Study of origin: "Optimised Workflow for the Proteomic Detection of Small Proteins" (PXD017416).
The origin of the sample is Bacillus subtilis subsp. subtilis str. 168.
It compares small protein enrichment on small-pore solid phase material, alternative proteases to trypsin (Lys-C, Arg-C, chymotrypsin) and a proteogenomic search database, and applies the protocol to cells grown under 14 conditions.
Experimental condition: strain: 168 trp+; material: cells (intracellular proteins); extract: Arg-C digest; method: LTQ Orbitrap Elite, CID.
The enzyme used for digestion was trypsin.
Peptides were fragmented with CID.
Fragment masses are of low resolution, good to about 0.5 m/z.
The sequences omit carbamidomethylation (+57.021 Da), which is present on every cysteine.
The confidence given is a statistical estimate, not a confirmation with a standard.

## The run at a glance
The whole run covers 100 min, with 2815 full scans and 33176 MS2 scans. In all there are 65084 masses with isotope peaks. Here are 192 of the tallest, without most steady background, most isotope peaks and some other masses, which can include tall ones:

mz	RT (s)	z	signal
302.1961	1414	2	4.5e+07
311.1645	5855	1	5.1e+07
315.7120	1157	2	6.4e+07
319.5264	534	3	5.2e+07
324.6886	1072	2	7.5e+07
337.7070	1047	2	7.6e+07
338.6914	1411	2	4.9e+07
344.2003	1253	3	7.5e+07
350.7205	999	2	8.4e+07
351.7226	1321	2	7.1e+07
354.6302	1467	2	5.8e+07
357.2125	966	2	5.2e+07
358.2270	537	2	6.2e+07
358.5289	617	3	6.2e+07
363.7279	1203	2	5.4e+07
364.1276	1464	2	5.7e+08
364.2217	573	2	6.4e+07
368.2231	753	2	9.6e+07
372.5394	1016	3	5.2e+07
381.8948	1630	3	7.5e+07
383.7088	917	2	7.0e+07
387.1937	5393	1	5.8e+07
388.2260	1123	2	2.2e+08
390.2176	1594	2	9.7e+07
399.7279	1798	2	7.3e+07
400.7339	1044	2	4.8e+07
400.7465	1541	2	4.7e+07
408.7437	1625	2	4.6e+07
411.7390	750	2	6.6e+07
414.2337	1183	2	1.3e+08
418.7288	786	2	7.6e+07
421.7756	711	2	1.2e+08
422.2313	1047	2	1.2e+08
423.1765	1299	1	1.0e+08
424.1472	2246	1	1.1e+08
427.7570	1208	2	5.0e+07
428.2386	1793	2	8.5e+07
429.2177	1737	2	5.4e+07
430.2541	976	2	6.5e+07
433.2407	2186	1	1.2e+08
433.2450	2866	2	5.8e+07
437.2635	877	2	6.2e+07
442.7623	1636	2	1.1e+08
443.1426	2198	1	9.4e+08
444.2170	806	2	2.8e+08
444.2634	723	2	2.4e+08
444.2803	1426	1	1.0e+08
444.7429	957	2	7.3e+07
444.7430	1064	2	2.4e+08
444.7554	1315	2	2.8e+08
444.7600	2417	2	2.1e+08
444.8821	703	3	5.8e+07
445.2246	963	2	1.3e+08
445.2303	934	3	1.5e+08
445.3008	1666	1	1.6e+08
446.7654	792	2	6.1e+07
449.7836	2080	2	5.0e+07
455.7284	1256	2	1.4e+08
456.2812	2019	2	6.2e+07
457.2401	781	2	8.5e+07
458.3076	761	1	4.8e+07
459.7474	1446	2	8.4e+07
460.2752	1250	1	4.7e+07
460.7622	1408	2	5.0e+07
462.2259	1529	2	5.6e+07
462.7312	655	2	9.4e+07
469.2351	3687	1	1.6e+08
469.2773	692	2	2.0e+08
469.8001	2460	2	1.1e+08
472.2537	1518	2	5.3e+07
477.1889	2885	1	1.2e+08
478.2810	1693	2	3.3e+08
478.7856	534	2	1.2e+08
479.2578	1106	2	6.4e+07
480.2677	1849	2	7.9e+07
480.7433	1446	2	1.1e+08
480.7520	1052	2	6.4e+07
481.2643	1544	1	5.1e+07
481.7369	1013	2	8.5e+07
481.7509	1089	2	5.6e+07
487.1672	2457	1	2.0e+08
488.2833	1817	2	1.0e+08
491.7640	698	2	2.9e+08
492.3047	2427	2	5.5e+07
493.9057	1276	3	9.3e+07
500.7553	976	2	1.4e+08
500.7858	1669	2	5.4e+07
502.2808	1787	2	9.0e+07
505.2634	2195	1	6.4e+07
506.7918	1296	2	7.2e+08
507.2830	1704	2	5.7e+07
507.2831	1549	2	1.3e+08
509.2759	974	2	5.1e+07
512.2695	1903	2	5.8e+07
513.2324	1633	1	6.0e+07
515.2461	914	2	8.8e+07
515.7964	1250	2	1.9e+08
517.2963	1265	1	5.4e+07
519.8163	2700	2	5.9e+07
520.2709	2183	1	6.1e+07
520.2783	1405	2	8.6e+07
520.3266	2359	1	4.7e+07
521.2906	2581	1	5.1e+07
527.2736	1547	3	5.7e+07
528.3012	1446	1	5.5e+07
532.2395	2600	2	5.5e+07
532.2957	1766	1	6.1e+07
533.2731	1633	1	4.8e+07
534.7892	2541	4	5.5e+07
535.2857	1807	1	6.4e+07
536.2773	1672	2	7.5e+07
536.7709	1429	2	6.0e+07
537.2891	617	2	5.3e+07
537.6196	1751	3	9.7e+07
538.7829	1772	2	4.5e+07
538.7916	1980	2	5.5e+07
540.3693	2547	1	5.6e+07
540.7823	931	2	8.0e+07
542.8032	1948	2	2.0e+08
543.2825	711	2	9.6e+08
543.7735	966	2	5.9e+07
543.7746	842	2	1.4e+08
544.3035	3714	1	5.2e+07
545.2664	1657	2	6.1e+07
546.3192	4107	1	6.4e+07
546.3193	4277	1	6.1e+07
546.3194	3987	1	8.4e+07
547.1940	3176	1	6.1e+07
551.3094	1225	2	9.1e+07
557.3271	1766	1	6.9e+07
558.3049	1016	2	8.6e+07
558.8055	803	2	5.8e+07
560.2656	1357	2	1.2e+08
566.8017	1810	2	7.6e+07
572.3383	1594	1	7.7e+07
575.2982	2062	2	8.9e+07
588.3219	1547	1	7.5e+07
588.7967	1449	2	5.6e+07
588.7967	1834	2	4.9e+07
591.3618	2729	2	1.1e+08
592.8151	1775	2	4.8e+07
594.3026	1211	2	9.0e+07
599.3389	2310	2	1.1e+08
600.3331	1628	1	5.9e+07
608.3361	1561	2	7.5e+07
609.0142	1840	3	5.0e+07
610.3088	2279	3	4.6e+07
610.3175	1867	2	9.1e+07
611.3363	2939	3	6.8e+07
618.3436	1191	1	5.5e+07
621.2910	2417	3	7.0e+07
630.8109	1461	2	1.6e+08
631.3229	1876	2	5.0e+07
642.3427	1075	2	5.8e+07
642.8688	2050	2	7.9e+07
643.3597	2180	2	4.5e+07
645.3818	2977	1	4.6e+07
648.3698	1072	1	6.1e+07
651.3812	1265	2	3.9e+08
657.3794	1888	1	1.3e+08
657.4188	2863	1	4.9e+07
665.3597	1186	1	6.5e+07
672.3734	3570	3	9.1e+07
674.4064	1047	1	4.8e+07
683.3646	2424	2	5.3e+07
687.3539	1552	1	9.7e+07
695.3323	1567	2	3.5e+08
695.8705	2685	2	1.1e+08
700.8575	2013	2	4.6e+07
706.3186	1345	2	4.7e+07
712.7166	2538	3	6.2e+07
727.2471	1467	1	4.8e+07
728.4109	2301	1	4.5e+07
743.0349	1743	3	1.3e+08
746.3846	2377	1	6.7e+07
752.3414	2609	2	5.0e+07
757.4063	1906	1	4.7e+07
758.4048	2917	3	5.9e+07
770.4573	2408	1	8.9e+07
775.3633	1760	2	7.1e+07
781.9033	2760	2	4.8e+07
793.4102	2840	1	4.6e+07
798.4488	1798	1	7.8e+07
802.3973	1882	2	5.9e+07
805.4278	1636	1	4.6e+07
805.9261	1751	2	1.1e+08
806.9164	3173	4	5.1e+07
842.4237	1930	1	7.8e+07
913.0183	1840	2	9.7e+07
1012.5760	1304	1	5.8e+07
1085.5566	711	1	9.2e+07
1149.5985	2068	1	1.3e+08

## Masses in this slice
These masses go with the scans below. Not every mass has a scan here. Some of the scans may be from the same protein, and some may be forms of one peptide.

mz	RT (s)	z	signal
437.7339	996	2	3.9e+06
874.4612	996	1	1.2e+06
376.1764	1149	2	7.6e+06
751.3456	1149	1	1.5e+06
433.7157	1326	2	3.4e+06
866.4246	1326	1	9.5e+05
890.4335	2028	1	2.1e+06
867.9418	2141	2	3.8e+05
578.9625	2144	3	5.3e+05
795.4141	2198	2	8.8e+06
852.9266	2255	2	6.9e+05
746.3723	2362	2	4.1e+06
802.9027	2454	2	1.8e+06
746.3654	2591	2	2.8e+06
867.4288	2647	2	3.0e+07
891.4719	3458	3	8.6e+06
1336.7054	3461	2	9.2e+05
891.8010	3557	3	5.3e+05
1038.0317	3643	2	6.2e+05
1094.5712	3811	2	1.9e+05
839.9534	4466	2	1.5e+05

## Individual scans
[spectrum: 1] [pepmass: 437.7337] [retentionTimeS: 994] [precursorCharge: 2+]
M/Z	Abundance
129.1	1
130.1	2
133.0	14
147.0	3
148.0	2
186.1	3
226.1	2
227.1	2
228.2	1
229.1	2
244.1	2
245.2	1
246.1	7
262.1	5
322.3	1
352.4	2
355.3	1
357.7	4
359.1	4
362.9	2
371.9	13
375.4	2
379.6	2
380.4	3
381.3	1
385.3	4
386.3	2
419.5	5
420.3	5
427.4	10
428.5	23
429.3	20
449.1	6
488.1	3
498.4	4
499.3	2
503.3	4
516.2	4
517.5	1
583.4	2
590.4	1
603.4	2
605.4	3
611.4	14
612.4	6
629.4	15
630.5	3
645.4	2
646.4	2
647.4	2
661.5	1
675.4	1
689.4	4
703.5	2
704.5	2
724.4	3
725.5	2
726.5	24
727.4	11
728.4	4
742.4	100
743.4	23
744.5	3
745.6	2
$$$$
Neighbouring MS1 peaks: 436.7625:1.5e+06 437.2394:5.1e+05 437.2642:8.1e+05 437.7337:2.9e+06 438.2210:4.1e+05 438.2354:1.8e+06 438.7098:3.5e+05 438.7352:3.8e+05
Annotated peaks: y1 +N (133.0); y2 +I (246.1); y3 +L (359.1); y5 +GS (503.3); y7 +AD (689.4); b2 +GK (186.1); b6 (516.2); b7 +L (629.4); b8 +I (742.4); b8++ (371.9); b7-H2O (611.4); b8-H2O (724.4); parent-H2O++ (428.5); b7 isotope (630.5); b8 isotope (743.4)
Leading candidate: GKADGSLIN [99%]
From: Uncharacterized protein YqeY (yqeY, P54464)

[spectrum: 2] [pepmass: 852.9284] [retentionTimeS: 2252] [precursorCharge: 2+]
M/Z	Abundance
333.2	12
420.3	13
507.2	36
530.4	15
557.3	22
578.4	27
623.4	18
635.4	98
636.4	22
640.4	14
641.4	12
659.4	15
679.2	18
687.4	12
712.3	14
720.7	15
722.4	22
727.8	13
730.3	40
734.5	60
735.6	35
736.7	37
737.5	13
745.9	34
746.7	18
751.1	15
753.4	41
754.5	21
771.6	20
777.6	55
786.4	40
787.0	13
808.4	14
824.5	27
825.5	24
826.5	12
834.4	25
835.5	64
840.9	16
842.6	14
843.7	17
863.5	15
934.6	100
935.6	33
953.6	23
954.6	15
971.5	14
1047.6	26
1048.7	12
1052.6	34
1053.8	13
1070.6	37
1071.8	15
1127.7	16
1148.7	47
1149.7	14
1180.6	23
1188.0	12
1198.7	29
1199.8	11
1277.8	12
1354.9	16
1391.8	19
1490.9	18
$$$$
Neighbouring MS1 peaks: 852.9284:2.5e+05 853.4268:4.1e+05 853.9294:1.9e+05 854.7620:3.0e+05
Annotated peaks: y3 +KAD (333.2); y4 +S (420.3); y5 +S (507.2); y6 +A (578.4); y7 +G (635.4); y8 +V (734.5); y9 +E (863.5); y10 +A (934.6); y11 +I (1047.6); y12 +T (1148.7); y13 +E (1277.8); y14 +N (1391.8); y15 +V (1490.9); y15++ (745.9); b5 (557.3); b7 +TI (771.6); b8 +A (842.6); b9 +E (971.5); b10 +V (1070.6); b11 +G (1127.7); b12 +A (1198.7); b15++ +SSK (751.1); b6-H2O (640.4); b8-H2O (824.5); b9-H2O (953.6); b10-H2O (1052.6); b14-H2O (1354.9); y7 isotope (636.4); y8 isotope (735.6); y10 isotope (935.6); y11 isotope (1048.7); b10-H2O isotope (1053.8); y12 isotope (1149.7); b12 isotope (1199.8)
Leading candidate: TIVNETIAEVGASSKAD [99%]
From: Uncharacterized protein YqeY (yqeY, P54464)

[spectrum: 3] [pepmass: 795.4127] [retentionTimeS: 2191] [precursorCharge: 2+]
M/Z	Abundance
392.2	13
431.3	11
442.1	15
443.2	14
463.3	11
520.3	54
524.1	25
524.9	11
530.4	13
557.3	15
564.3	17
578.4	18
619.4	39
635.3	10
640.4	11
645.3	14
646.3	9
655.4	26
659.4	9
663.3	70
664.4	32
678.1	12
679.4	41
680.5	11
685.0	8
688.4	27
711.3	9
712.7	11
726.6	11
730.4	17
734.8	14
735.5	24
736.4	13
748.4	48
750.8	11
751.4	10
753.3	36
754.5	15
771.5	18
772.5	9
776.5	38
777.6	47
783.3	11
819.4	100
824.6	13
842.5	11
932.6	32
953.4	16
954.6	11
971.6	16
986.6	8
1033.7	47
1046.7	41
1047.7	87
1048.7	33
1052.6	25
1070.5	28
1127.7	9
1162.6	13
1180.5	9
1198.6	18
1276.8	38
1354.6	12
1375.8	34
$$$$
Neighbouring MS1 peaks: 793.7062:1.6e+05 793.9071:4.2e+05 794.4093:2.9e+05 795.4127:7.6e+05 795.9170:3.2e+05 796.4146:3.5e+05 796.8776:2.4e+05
Compared with scan 2, this peptide measures about 115.03 Da lighter. Shared peaks include that scan's b5, b7, b8, b9, b10, b11 and b12. Shifted by that mass: that scan's y5 to 392.2 (y4 here), y6 to 463.3 (y5 here), y7 to 520.3 (y6 here), y8 to 619.4 (y7 here), y9 to 748.4 (y8 here).
Annotated peaks: y4 (392.2); y5 +A (463.3); y6 +G (520.3); y7 +V (619.4); y8 +E (748.4); y9 +A (819.4); y10 +I (932.6); y11 +T (1033.7); y12 +E (1162.6); y13 +N (1276.8); y14 +V (1375.8); y14++ (688.4); b5 (557.3); b7 +TI (771.5); b8 +A (842.5); b9 +E (971.6); b10 +V (1070.5); b11 +G (1127.7); b12 +A (1198.6); y8-H2O (730.4); b6-H2O (640.4); b8-H2O (824.6); b9-H2O (953.4); b10-H2O (1052.6); b7 isotope (772.5); b9-H2O isotope (954.6)
Leading candidate: TIVNETIAEVGASSKA [90%]
From: Uncharacterized protein YqeY (yqeY, P54464)

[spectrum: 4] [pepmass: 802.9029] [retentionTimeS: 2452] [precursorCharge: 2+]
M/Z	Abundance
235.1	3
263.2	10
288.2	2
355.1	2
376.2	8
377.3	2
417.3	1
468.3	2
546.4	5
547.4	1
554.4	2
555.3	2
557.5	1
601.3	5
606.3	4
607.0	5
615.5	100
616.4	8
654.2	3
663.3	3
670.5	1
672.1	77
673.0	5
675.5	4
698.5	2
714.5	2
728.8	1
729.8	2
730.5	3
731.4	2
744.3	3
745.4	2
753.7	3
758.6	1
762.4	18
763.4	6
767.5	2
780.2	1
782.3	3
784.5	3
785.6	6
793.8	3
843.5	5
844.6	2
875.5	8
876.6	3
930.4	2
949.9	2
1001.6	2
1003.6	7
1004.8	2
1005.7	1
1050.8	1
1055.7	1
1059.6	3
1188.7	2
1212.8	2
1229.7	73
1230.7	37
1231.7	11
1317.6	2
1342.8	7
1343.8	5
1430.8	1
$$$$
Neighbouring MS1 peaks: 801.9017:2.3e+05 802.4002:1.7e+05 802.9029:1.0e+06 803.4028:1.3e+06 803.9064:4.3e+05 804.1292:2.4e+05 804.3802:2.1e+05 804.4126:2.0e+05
Annotated peaks: y4 (546.4); y5 +E (675.5); y6 +S (762.4); y7 +L (875.5); y8 +Q (1003.6); y10 +PE (1229.7); y10++ (615.5); y11 +L (1342.8); y11++ (672.1); y12++ +Y (753.7); b2 +VY (263.2); b3 +L (376.2); b6 +PEQ (730.5); b7 +L (843.5); b8 +S (930.4); b9 +E (1059.6); b12 +EEL (1430.8); a2 (235.1); b3 isotope (377.3); y4 isotope (547.4); y6 isotope (763.4); b7 isotope (844.6); y7 isotope (876.6); y8 isotope (1004.8); y10 isotope (1230.7); y11 isotope (1343.8)
Leading candidate: VYLPEQLSEEELR [90%]
From: Uncharacterized protein YqeY (yqeY, P54464)

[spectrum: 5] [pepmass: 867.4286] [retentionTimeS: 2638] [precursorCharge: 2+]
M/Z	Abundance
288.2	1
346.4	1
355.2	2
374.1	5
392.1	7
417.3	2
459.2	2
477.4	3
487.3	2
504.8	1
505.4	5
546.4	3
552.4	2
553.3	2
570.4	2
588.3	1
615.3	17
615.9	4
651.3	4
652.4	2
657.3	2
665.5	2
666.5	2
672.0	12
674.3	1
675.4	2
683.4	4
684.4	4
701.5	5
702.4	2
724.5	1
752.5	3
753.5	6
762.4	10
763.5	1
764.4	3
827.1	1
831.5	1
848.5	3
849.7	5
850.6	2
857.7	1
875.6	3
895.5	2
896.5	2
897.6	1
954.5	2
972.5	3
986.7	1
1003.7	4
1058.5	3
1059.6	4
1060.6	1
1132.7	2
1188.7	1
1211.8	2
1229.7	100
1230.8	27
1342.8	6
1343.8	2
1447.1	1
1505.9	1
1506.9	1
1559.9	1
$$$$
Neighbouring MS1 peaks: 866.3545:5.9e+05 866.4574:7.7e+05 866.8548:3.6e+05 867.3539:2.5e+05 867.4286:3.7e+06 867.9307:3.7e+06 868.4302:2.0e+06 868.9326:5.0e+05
Against scan 4, this peptide measures about 129.05 Da heavier. Recurring here: that scan's y6, y7, y8, y10, y10++, y11, y11++ and y12++. Moved by the same mass: scan 4's b2 to 392.1 (b3 here), b3 to 505.4 (b4 here), b7 to 972.5 (b8 here), b8 to 1059.6 (b9 here), b12 to 1559.9 (b13 here).
Annotated peaks: y3 +ELR (417.3); y4 +E (546.4); y5 +E (675.4); y6 +S (762.4); y7 +L (875.6); y8 +Q (1003.7); y9 +E (1132.7); y10 +P (1229.7); y10++ (615.3); y11 +L (1342.8); y11++ (672.0); y12++ +Y (753.5); b3 +EVY (392.1); b4 +L (505.4); b8 (972.5); b9 +S (1059.6); b13 (1559.9); y10-H2O (1211.8); b3-H2O (374.1); a4 (477.4); y6 isotope (763.5); b9 isotope (1060.6); y10 isotope (1230.8); y11 isotope (1343.8)
Leading candidate: EVYLPEQLSEEELR [99%]
From: Uncharacterized protein YqeY (yqeY, P54464)

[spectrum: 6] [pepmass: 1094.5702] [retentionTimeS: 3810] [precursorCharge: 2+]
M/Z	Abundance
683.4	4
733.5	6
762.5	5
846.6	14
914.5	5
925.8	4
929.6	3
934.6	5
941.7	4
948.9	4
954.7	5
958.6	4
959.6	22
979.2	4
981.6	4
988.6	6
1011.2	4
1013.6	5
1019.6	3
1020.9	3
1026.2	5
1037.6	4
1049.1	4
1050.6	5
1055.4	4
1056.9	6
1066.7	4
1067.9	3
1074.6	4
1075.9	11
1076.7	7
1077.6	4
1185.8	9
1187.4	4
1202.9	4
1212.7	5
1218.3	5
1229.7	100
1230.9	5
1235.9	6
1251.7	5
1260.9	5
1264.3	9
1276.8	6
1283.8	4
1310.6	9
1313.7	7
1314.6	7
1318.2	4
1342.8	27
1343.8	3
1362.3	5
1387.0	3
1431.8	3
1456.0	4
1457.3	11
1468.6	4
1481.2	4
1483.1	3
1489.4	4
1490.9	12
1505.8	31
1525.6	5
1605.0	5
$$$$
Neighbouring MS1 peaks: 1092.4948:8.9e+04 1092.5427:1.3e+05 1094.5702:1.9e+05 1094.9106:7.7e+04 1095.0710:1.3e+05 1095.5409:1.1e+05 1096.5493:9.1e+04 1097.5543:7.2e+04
Against scan 5, the neutral mass is about 454.28 Da heavier. Shared peaks include scan 5's y6, y10 and y11. Shifted by that mass: that scan's b3 to 846.6 (b7 here), b4 to 959.6 (b8 here).
Annotated peaks: y6 (762.5); y10 (1229.7); y11 +L (1342.8); y12 +Y (1505.8); y13 +V (1605.0); b6 (683.4); b7 +Y (846.6); b8 +L (959.6); b9 +P (1056.9); b10 +E (1185.8); b11 +Q (1313.7); y10-NH3 (1212.7); b8-H2O (941.7); b11 isotope (1314.6); y11 isotope (1343.8)
Leading candidate: LDILEVYLPEQLSEEELR [99%]
From: Uncharacterized protein YqeY (yqeY, P54464)

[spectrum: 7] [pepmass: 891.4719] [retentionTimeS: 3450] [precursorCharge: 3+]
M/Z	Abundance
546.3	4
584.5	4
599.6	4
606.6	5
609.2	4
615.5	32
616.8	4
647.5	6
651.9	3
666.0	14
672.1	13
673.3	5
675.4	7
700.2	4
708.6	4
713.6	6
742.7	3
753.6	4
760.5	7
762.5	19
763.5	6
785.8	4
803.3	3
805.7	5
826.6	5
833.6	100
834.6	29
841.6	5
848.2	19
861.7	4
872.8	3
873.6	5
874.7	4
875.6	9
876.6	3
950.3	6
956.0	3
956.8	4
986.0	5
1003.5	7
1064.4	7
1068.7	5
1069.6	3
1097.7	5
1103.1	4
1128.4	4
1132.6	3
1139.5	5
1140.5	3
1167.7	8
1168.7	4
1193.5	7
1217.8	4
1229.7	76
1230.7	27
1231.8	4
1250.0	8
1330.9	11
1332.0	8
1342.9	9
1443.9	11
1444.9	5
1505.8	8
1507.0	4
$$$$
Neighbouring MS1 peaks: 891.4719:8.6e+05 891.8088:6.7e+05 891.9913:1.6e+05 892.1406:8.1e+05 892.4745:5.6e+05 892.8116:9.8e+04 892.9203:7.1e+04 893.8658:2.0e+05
Compared with scan 6, this peptide measures about 484.27 Da heavier. Shared peaks include scan 6's y6, y10, y11 and y12. Moved by the same mass: scan 6's b6 to 1167.7 (b10 here), b7 to 1330.9 (b11 here), b8 to 1443.9 (b12 here).
Annotated peaks: y4 (546.3); y5 +E (675.4); y6 +S (762.5); y7 +L (875.6); y8 +Q (1003.5); y9 +E (1132.6); y10 +P (1229.7); y10++ (615.5); y11 +L (1342.9); y11++ (672.1); y12 +Y (1505.8); y12++ (753.6); b9 (1068.7); b10 +V (1167.7); b11 +Y (1330.9); b11++ (666.0); b12 +L (1443.9); b18++ (1064.4); b21++ +EEL (1250.0); y6 isotope (763.5); y7 isotope (876.6); b9 isotope (1069.6); b10 isotope (1168.7); y10 isotope (1230.7); b11 isotope (1332.0); b12 isotope (1444.9); y12 isotope (1507.0)
Leading candidate: VQKELDILEVYLPEQLSEEELR [99%]
From: Uncharacterized protein YqeY (yqeY, P54464)

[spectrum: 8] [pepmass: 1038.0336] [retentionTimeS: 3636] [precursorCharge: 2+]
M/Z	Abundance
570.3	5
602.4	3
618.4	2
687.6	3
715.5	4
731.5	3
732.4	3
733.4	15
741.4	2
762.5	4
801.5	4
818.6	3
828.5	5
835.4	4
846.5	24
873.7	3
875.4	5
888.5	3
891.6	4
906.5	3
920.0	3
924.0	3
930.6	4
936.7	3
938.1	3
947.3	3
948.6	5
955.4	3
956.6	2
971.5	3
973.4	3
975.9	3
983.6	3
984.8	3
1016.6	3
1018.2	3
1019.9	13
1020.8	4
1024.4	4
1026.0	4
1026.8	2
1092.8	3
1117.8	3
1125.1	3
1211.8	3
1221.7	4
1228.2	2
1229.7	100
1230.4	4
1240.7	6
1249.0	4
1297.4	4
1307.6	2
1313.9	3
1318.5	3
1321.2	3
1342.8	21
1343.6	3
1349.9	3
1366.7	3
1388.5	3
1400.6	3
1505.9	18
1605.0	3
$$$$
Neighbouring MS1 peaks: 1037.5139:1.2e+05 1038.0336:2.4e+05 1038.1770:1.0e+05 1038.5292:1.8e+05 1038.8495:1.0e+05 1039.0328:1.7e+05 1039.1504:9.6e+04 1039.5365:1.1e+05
Compared with scan 6, the neutral mass is about 113.07 Da lighter. Recurring here: that scan's y6, y10, y11, y12 and y13. Moved by the same mass: that scan's b6 to 570.3 (b5 here), b7 to 733.4 (b6 here), b8 to 846.5 (b7 here).
Annotated peaks: y6 (762.5); y7 +L (875.4); y10 +PEQ (1229.7); y11 +L (1342.8); y12 +Y (1505.9); y13 +V (1605.0); b5 (570.3); b6 +Y (733.4); b7 +L (846.5); b11 (1313.9); y10-H2O (1211.8); b6-H2O (715.5); b7-H2O (828.5); a7 (818.6); y11 isotope (1343.6)
Leading candidate: DILEVYLPEQLSEEELR [99%]
From: Uncharacterized protein YqeY (yqeY, P54464)

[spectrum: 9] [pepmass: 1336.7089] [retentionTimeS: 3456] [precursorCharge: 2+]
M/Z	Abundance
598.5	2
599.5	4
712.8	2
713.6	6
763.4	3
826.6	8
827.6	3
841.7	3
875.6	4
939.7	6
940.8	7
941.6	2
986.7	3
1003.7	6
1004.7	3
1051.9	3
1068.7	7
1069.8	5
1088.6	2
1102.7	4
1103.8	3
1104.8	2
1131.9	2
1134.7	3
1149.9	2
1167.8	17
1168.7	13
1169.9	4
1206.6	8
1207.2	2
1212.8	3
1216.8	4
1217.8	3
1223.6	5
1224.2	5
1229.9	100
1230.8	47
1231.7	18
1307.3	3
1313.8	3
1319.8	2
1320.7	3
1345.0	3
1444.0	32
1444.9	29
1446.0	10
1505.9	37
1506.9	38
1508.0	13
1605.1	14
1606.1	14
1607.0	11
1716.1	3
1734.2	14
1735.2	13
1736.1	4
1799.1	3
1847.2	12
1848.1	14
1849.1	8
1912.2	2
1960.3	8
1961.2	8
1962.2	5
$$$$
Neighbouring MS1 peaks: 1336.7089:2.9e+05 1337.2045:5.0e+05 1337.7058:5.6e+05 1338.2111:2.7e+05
Same neutral mass as scan 7, in a different charge state and at about the same time. Shared peaks include that scan's b9, b10, b12, y7, y8, y10 and y12.
Annotated peaks: y7 (875.6); y8 +Q (1003.7); y10 +PE (1229.9); y12 +YL (1505.9); y13 +V (1605.1); y14 +E (1734.2); y15 +L (1847.2); y16 +I (1960.3); y20++ (1223.6); b5 (598.5); b6 +D (713.6); b7 +I (826.6); b8 +L (939.7); b9 +E (1068.7); b10 +V (1167.8); b12 +YL (1444.0); y8-NH3 (986.7); y10-NH3 (1212.8); y14-H2O (1716.1); b9-NH3 (1051.9); b10-H2O (1149.9); b11-NH3 (1313.8); b7 isotope (827.6); y8 isotope (1004.7); b9 isotope (1069.8); b10 isotope (1168.7); y10 isotope (1230.8); b12 isotope (1444.9); y12 isotope (1506.9); y13 isotope (1606.1); y14 isotope (1735.2); y15 isotope (1848.1); y16 isotope (1961.2)
Leading candidate: VQKELDILEVYLPEQLSEEELR [90%]
From: Uncharacterized protein YqeY (yqeY, P54464)

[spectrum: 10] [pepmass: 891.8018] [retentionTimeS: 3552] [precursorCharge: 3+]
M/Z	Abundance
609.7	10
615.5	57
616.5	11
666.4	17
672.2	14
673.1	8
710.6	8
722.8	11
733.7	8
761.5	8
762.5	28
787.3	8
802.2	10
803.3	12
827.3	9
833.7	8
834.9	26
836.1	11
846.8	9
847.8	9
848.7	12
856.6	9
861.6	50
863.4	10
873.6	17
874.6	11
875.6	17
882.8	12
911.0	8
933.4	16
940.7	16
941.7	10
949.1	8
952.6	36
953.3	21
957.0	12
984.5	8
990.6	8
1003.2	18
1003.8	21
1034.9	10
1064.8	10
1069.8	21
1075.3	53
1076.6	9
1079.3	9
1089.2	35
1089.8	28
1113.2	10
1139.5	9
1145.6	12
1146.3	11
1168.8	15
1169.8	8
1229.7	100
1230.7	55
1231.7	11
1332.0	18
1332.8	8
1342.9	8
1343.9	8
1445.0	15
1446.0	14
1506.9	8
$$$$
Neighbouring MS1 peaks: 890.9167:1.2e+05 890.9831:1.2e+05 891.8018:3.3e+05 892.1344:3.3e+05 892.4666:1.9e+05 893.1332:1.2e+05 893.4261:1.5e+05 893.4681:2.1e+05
Against scan 9, this peptide measures about 0.98 Da heavier. The peaks in common include scan 9's y7, y8 and y10.
Annotated peaks: y6 (762.5); y7 +L (875.6); y8 +Q (1003.8); y10 +PE (1229.7); y10++ (615.5); y11 +L (1342.9); y11++ (672.2); y13++ +VY (803.3); b8 (940.7); b9 +E (1069.8); b10 +V (1168.8); b11 +Y (1332.0); b11++ (666.4); b12 +L (1445.0); b18++ (1064.8); b8 isotope (941.7); b10 isotope (1169.8); y10 isotope (1230.7); b11 isotope (1332.8); y11 isotope (1343.9); b12 isotope (1446.0)
Leading candidate: VQ(+0.98)KELDILEVYLPEQLSEEELR [80%]
From: Uncharacterized protein YqeY (yqeY, P54464), if the peptide is right

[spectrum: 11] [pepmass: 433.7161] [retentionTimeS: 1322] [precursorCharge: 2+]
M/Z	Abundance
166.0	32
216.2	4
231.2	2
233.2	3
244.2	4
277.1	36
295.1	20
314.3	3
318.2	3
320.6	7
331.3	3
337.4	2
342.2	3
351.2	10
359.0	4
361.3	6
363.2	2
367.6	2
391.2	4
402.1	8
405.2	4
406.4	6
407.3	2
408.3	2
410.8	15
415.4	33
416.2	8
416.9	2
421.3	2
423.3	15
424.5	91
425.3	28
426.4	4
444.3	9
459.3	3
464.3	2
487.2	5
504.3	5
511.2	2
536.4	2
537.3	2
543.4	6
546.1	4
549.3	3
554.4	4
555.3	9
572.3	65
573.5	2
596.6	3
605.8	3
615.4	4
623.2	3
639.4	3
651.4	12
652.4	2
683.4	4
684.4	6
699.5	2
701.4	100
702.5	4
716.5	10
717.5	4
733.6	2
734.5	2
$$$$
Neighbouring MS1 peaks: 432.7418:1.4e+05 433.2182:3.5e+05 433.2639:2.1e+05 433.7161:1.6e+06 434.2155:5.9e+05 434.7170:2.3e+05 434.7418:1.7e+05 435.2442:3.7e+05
Annotated peaks: y1 +F (166.0); y2 +E (295.1); y3 +Q (423.3); y4 +L (536.4); b2 +KD (244.2); b3 +S (331.3); b4 +L (444.3); b5 +Q (572.3); b6 +E (701.4); b6++ (351.2); y3-H2O (405.2); b3-NH3 (314.3); b5-H2O (554.4); b5-NH3 (555.3); b6-H2O (683.4); b6-NH3 (684.4); a2 (216.2); parent-H2O++ (424.5); b5 isotope (573.5); b6 isotope (702.5)
Leading candidate: KDSLQEF [98%]
From: Uncharacterized protein YqeY (yqeY, P54464)

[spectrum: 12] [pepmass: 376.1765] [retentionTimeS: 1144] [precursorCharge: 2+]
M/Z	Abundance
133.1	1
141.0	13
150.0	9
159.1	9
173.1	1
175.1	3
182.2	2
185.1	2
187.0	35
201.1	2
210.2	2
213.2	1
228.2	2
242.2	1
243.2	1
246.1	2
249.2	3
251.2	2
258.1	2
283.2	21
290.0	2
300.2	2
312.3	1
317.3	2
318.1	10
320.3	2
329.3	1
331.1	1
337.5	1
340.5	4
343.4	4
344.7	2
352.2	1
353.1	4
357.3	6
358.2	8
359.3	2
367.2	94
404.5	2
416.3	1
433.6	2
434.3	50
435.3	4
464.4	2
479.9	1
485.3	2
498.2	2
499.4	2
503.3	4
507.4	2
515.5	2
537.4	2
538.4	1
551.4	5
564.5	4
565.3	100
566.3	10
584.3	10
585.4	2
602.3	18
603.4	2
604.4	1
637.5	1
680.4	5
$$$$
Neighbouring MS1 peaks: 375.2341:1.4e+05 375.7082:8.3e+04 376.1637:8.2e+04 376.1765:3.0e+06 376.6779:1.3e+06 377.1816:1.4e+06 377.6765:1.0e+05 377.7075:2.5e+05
Annotated peaks: y1 +M (150.0); y2 +V (249.2); y4 +GK (434.3); y5 +M (565.3); y5++ (283.2); y6 +D (680.4); b2 +AD (187.0); b3 +M (318.1); b5 +GK (503.3); b6 +V (602.3); b4-H2O (357.3); b6-H2O (584.3); a2 (159.1); parent-H2O++ (367.2); y4 isotope (435.3); y5 isotope (566.3); b6 isotope (603.4)
Leading candidate: ADMGKVM [98%]
From: Uncharacterized protein YqeY (yqeY, P54464)

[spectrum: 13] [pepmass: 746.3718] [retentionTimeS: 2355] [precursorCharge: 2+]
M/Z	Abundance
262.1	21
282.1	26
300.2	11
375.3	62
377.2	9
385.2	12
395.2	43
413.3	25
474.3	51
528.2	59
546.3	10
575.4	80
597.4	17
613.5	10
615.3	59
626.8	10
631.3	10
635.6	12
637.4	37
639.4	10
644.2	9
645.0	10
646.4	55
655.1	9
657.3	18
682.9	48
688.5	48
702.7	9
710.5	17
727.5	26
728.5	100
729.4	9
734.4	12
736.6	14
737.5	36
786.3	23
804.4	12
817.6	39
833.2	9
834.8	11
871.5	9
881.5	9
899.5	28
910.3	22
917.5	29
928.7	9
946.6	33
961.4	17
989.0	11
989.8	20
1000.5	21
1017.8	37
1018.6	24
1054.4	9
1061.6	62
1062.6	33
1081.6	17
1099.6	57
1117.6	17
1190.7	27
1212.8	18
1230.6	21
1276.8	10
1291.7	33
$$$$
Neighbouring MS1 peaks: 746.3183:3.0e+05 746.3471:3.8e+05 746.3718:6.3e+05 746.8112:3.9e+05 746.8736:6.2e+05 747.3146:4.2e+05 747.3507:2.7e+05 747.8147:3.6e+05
Annotated peaks: y2 +SR (262.1); y3 +L (375.3); y4 +V (474.3); y5 +T (575.4); y6 +L (688.5); y7 +E (817.6); y8 +E (946.6); y9 +D (1061.6); y10 +E (1190.7); y11 +T (1291.7); y11++ (646.4); b5 (546.3); b7 +EE (804.4); b8 +L (917.5); b10 +TV (1117.6); b11 +L (1230.6); b4-H2O (413.3); b5-H2O (528.2); b6-H2O (657.3); b7-H2O (786.3); b8-H2O (899.5); b9-H2O (1000.5); b10-H2O (1099.6); parent-H2O++ (737.5); y9 isotope (1062.6)
Leading candidate: SLTEDEELTVLSR [90%]
From: Uncharacterized protein YqeY (yqeY, P54464)

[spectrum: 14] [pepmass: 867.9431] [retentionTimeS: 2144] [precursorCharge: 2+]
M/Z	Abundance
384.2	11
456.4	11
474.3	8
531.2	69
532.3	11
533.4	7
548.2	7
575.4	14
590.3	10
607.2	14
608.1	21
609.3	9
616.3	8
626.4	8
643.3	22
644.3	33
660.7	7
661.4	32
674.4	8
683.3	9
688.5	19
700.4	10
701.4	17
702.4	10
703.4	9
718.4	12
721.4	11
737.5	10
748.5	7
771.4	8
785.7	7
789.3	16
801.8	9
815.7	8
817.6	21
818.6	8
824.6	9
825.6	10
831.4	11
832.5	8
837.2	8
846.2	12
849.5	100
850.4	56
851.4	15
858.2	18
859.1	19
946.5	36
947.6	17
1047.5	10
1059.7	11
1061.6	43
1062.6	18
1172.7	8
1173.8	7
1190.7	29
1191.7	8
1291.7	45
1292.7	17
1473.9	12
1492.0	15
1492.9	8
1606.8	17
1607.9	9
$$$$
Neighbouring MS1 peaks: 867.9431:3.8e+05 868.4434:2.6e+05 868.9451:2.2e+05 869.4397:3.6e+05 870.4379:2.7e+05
Relative to scan 13, this peptide measures about 243.14 Da heavier. Shared peaks include scan 13's y4, y5, y6, y7, y8, y9, y10 and y11. Shifted by that mass: that scan's b7 to 1047.5 (b9 here), b11 to 1473.9 (b13 here).
Annotated peaks: y4 (474.3); y5 +T (575.4); y6 +L (688.5); y7 +E (817.6); y8 +E (946.5); y9 +D (1061.6); y9++ (531.2); y10 +E (1190.7); y11 +T (1291.7); y13 +SL (1492.0); y14 +D (1606.8); b6 (674.4); b9 +DEE (1047.5); b13 (1473.9); y4-H2O (456.4); y10-H2O (1172.7); b7-H2O (771.4); b13++ or y13-H2O++ (737.5); parent-H2O++ (859.1); y7 isotope (818.6); y8 isotope (947.6); y9 isotope (1062.6); y10 isotope (1191.7); y11 isotope (1292.7); y13 isotope (1492.9); y14 isotope (1607.9)
Leading candidate: KDSLTEDEELTVLSR [99%]
From: Uncharacterized protein YqeY (yqeY, P54464)

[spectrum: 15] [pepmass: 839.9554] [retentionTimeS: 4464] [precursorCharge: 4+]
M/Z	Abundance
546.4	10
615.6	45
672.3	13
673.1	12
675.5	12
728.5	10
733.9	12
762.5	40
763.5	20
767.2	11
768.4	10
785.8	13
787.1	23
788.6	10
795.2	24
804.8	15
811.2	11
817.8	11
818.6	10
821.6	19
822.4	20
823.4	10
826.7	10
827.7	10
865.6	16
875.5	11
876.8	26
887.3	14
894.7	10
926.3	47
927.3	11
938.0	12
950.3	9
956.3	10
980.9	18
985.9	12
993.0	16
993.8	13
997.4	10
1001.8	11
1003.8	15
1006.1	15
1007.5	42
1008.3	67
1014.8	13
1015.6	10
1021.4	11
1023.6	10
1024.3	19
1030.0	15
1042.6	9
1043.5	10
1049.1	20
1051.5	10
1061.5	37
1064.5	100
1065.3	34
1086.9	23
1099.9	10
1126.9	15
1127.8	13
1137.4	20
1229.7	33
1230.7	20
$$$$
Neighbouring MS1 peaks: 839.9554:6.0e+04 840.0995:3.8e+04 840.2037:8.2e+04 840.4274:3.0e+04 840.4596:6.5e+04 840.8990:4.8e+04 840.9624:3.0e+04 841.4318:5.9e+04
Annotated peaks: y4 (546.4); y5 +E (675.5); y6 +S (762.5); y7 +L (875.5); y8 +Q (1003.8); y10 +PE (1229.7); y10++ (615.6); b15++ (876.8); b16++ +V (926.3); b17++ +Y (1007.5); b18++ +L (1064.5); b27+++ (1061.5); y16++ or b25+++ (980.9); y6 isotope (763.5); y10 isotope (1230.7)
Leading candidate: LDLVDKVQKELDILEVYLPEQLSEEELR selected as M+1 [85%]
From: Uncharacterized protein YqeY (yqeY, P54464)

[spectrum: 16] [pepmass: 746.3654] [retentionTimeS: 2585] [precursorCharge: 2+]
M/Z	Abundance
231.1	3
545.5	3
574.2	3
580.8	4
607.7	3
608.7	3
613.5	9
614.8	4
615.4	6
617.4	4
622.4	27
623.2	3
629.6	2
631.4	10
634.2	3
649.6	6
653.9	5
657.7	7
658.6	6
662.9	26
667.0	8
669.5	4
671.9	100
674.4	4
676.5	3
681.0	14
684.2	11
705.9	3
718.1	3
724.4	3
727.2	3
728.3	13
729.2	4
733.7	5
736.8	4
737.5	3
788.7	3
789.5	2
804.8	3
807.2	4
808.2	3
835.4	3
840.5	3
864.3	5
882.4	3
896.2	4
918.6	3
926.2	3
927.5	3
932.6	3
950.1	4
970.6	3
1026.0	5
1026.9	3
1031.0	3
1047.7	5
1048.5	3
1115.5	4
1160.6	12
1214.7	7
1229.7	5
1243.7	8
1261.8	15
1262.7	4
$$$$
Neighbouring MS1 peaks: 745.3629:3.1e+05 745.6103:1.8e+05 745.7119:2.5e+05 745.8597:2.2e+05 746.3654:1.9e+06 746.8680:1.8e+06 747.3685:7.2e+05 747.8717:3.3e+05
Annotated peaks: b5 (545.5); b6 +E (674.4); b8 +DE (918.6); b9 +E (1047.7); b10 +L (1160.6); b11 +T (1261.8); b11++ (631.4); b12++ +V (681.0); b11-H2O (1243.7); b12-H2O++ (671.9); b11 isotope (1262.7)
Leading candidate: KDSLTEDEELTVL [90%]
From: Uncharacterized protein YqeY (yqeY, P54464)

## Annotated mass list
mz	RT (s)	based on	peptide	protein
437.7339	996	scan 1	GKADGSLIN	yqeY
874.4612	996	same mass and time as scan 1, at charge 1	GKADGSLIN	yqeY
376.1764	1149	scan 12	ADMGKVM	yqeY
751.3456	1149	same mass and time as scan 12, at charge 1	ADMGKVM	yqeY
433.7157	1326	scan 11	KDSLQEF	yqeY
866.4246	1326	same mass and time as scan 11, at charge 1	KDSLQEF	yqeY
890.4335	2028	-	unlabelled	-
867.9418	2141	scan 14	KDSLTEDEELTVLSR	yqeY
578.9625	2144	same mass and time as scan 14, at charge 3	KDSLTEDEELTVLSR	yqeY
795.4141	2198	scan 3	TIVNETIAEVGASSKA	yqeY
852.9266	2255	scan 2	TIVNETIAEVGASSKAD	yqeY
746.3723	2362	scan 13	SLTEDEELTVLSR	yqeY
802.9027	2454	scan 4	VYLPEQLSEEELR	yqeY
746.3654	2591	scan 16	KDSLTEDEELTVL	yqeY
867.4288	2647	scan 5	EVYLPEQLSEEELR	yqeY
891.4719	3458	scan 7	VQKELDILEVYLPEQLSEEELR	yqeY
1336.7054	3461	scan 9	VQKELDILEVYLPEQLSEEELR	yqeY
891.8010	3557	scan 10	VQ(+0.98)KELDILEVYLPEQLSEEELR (uncertain)	yqeY, if the peptide is right
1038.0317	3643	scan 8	DILEVYLPEQLSEEELR	yqeY
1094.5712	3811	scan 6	LDILEVYLPEQLSEEELR	yqeY
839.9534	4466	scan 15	LDLVDKVQKELDILEVYLPEQLSEEELR selected as M+1	yqeY

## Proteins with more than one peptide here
- Scans 1, 2, 3, 4, 5, 6, 7, 8, 9, 11, 12, 13, 14, 15 and 16: 14 peptides of Uncharacterized protein YqeY (yqeY, P54464). These scans cover residues 42-56, 62-68, 74-123 and 132-140 of its 148 residues. Scan 10 may belong here too.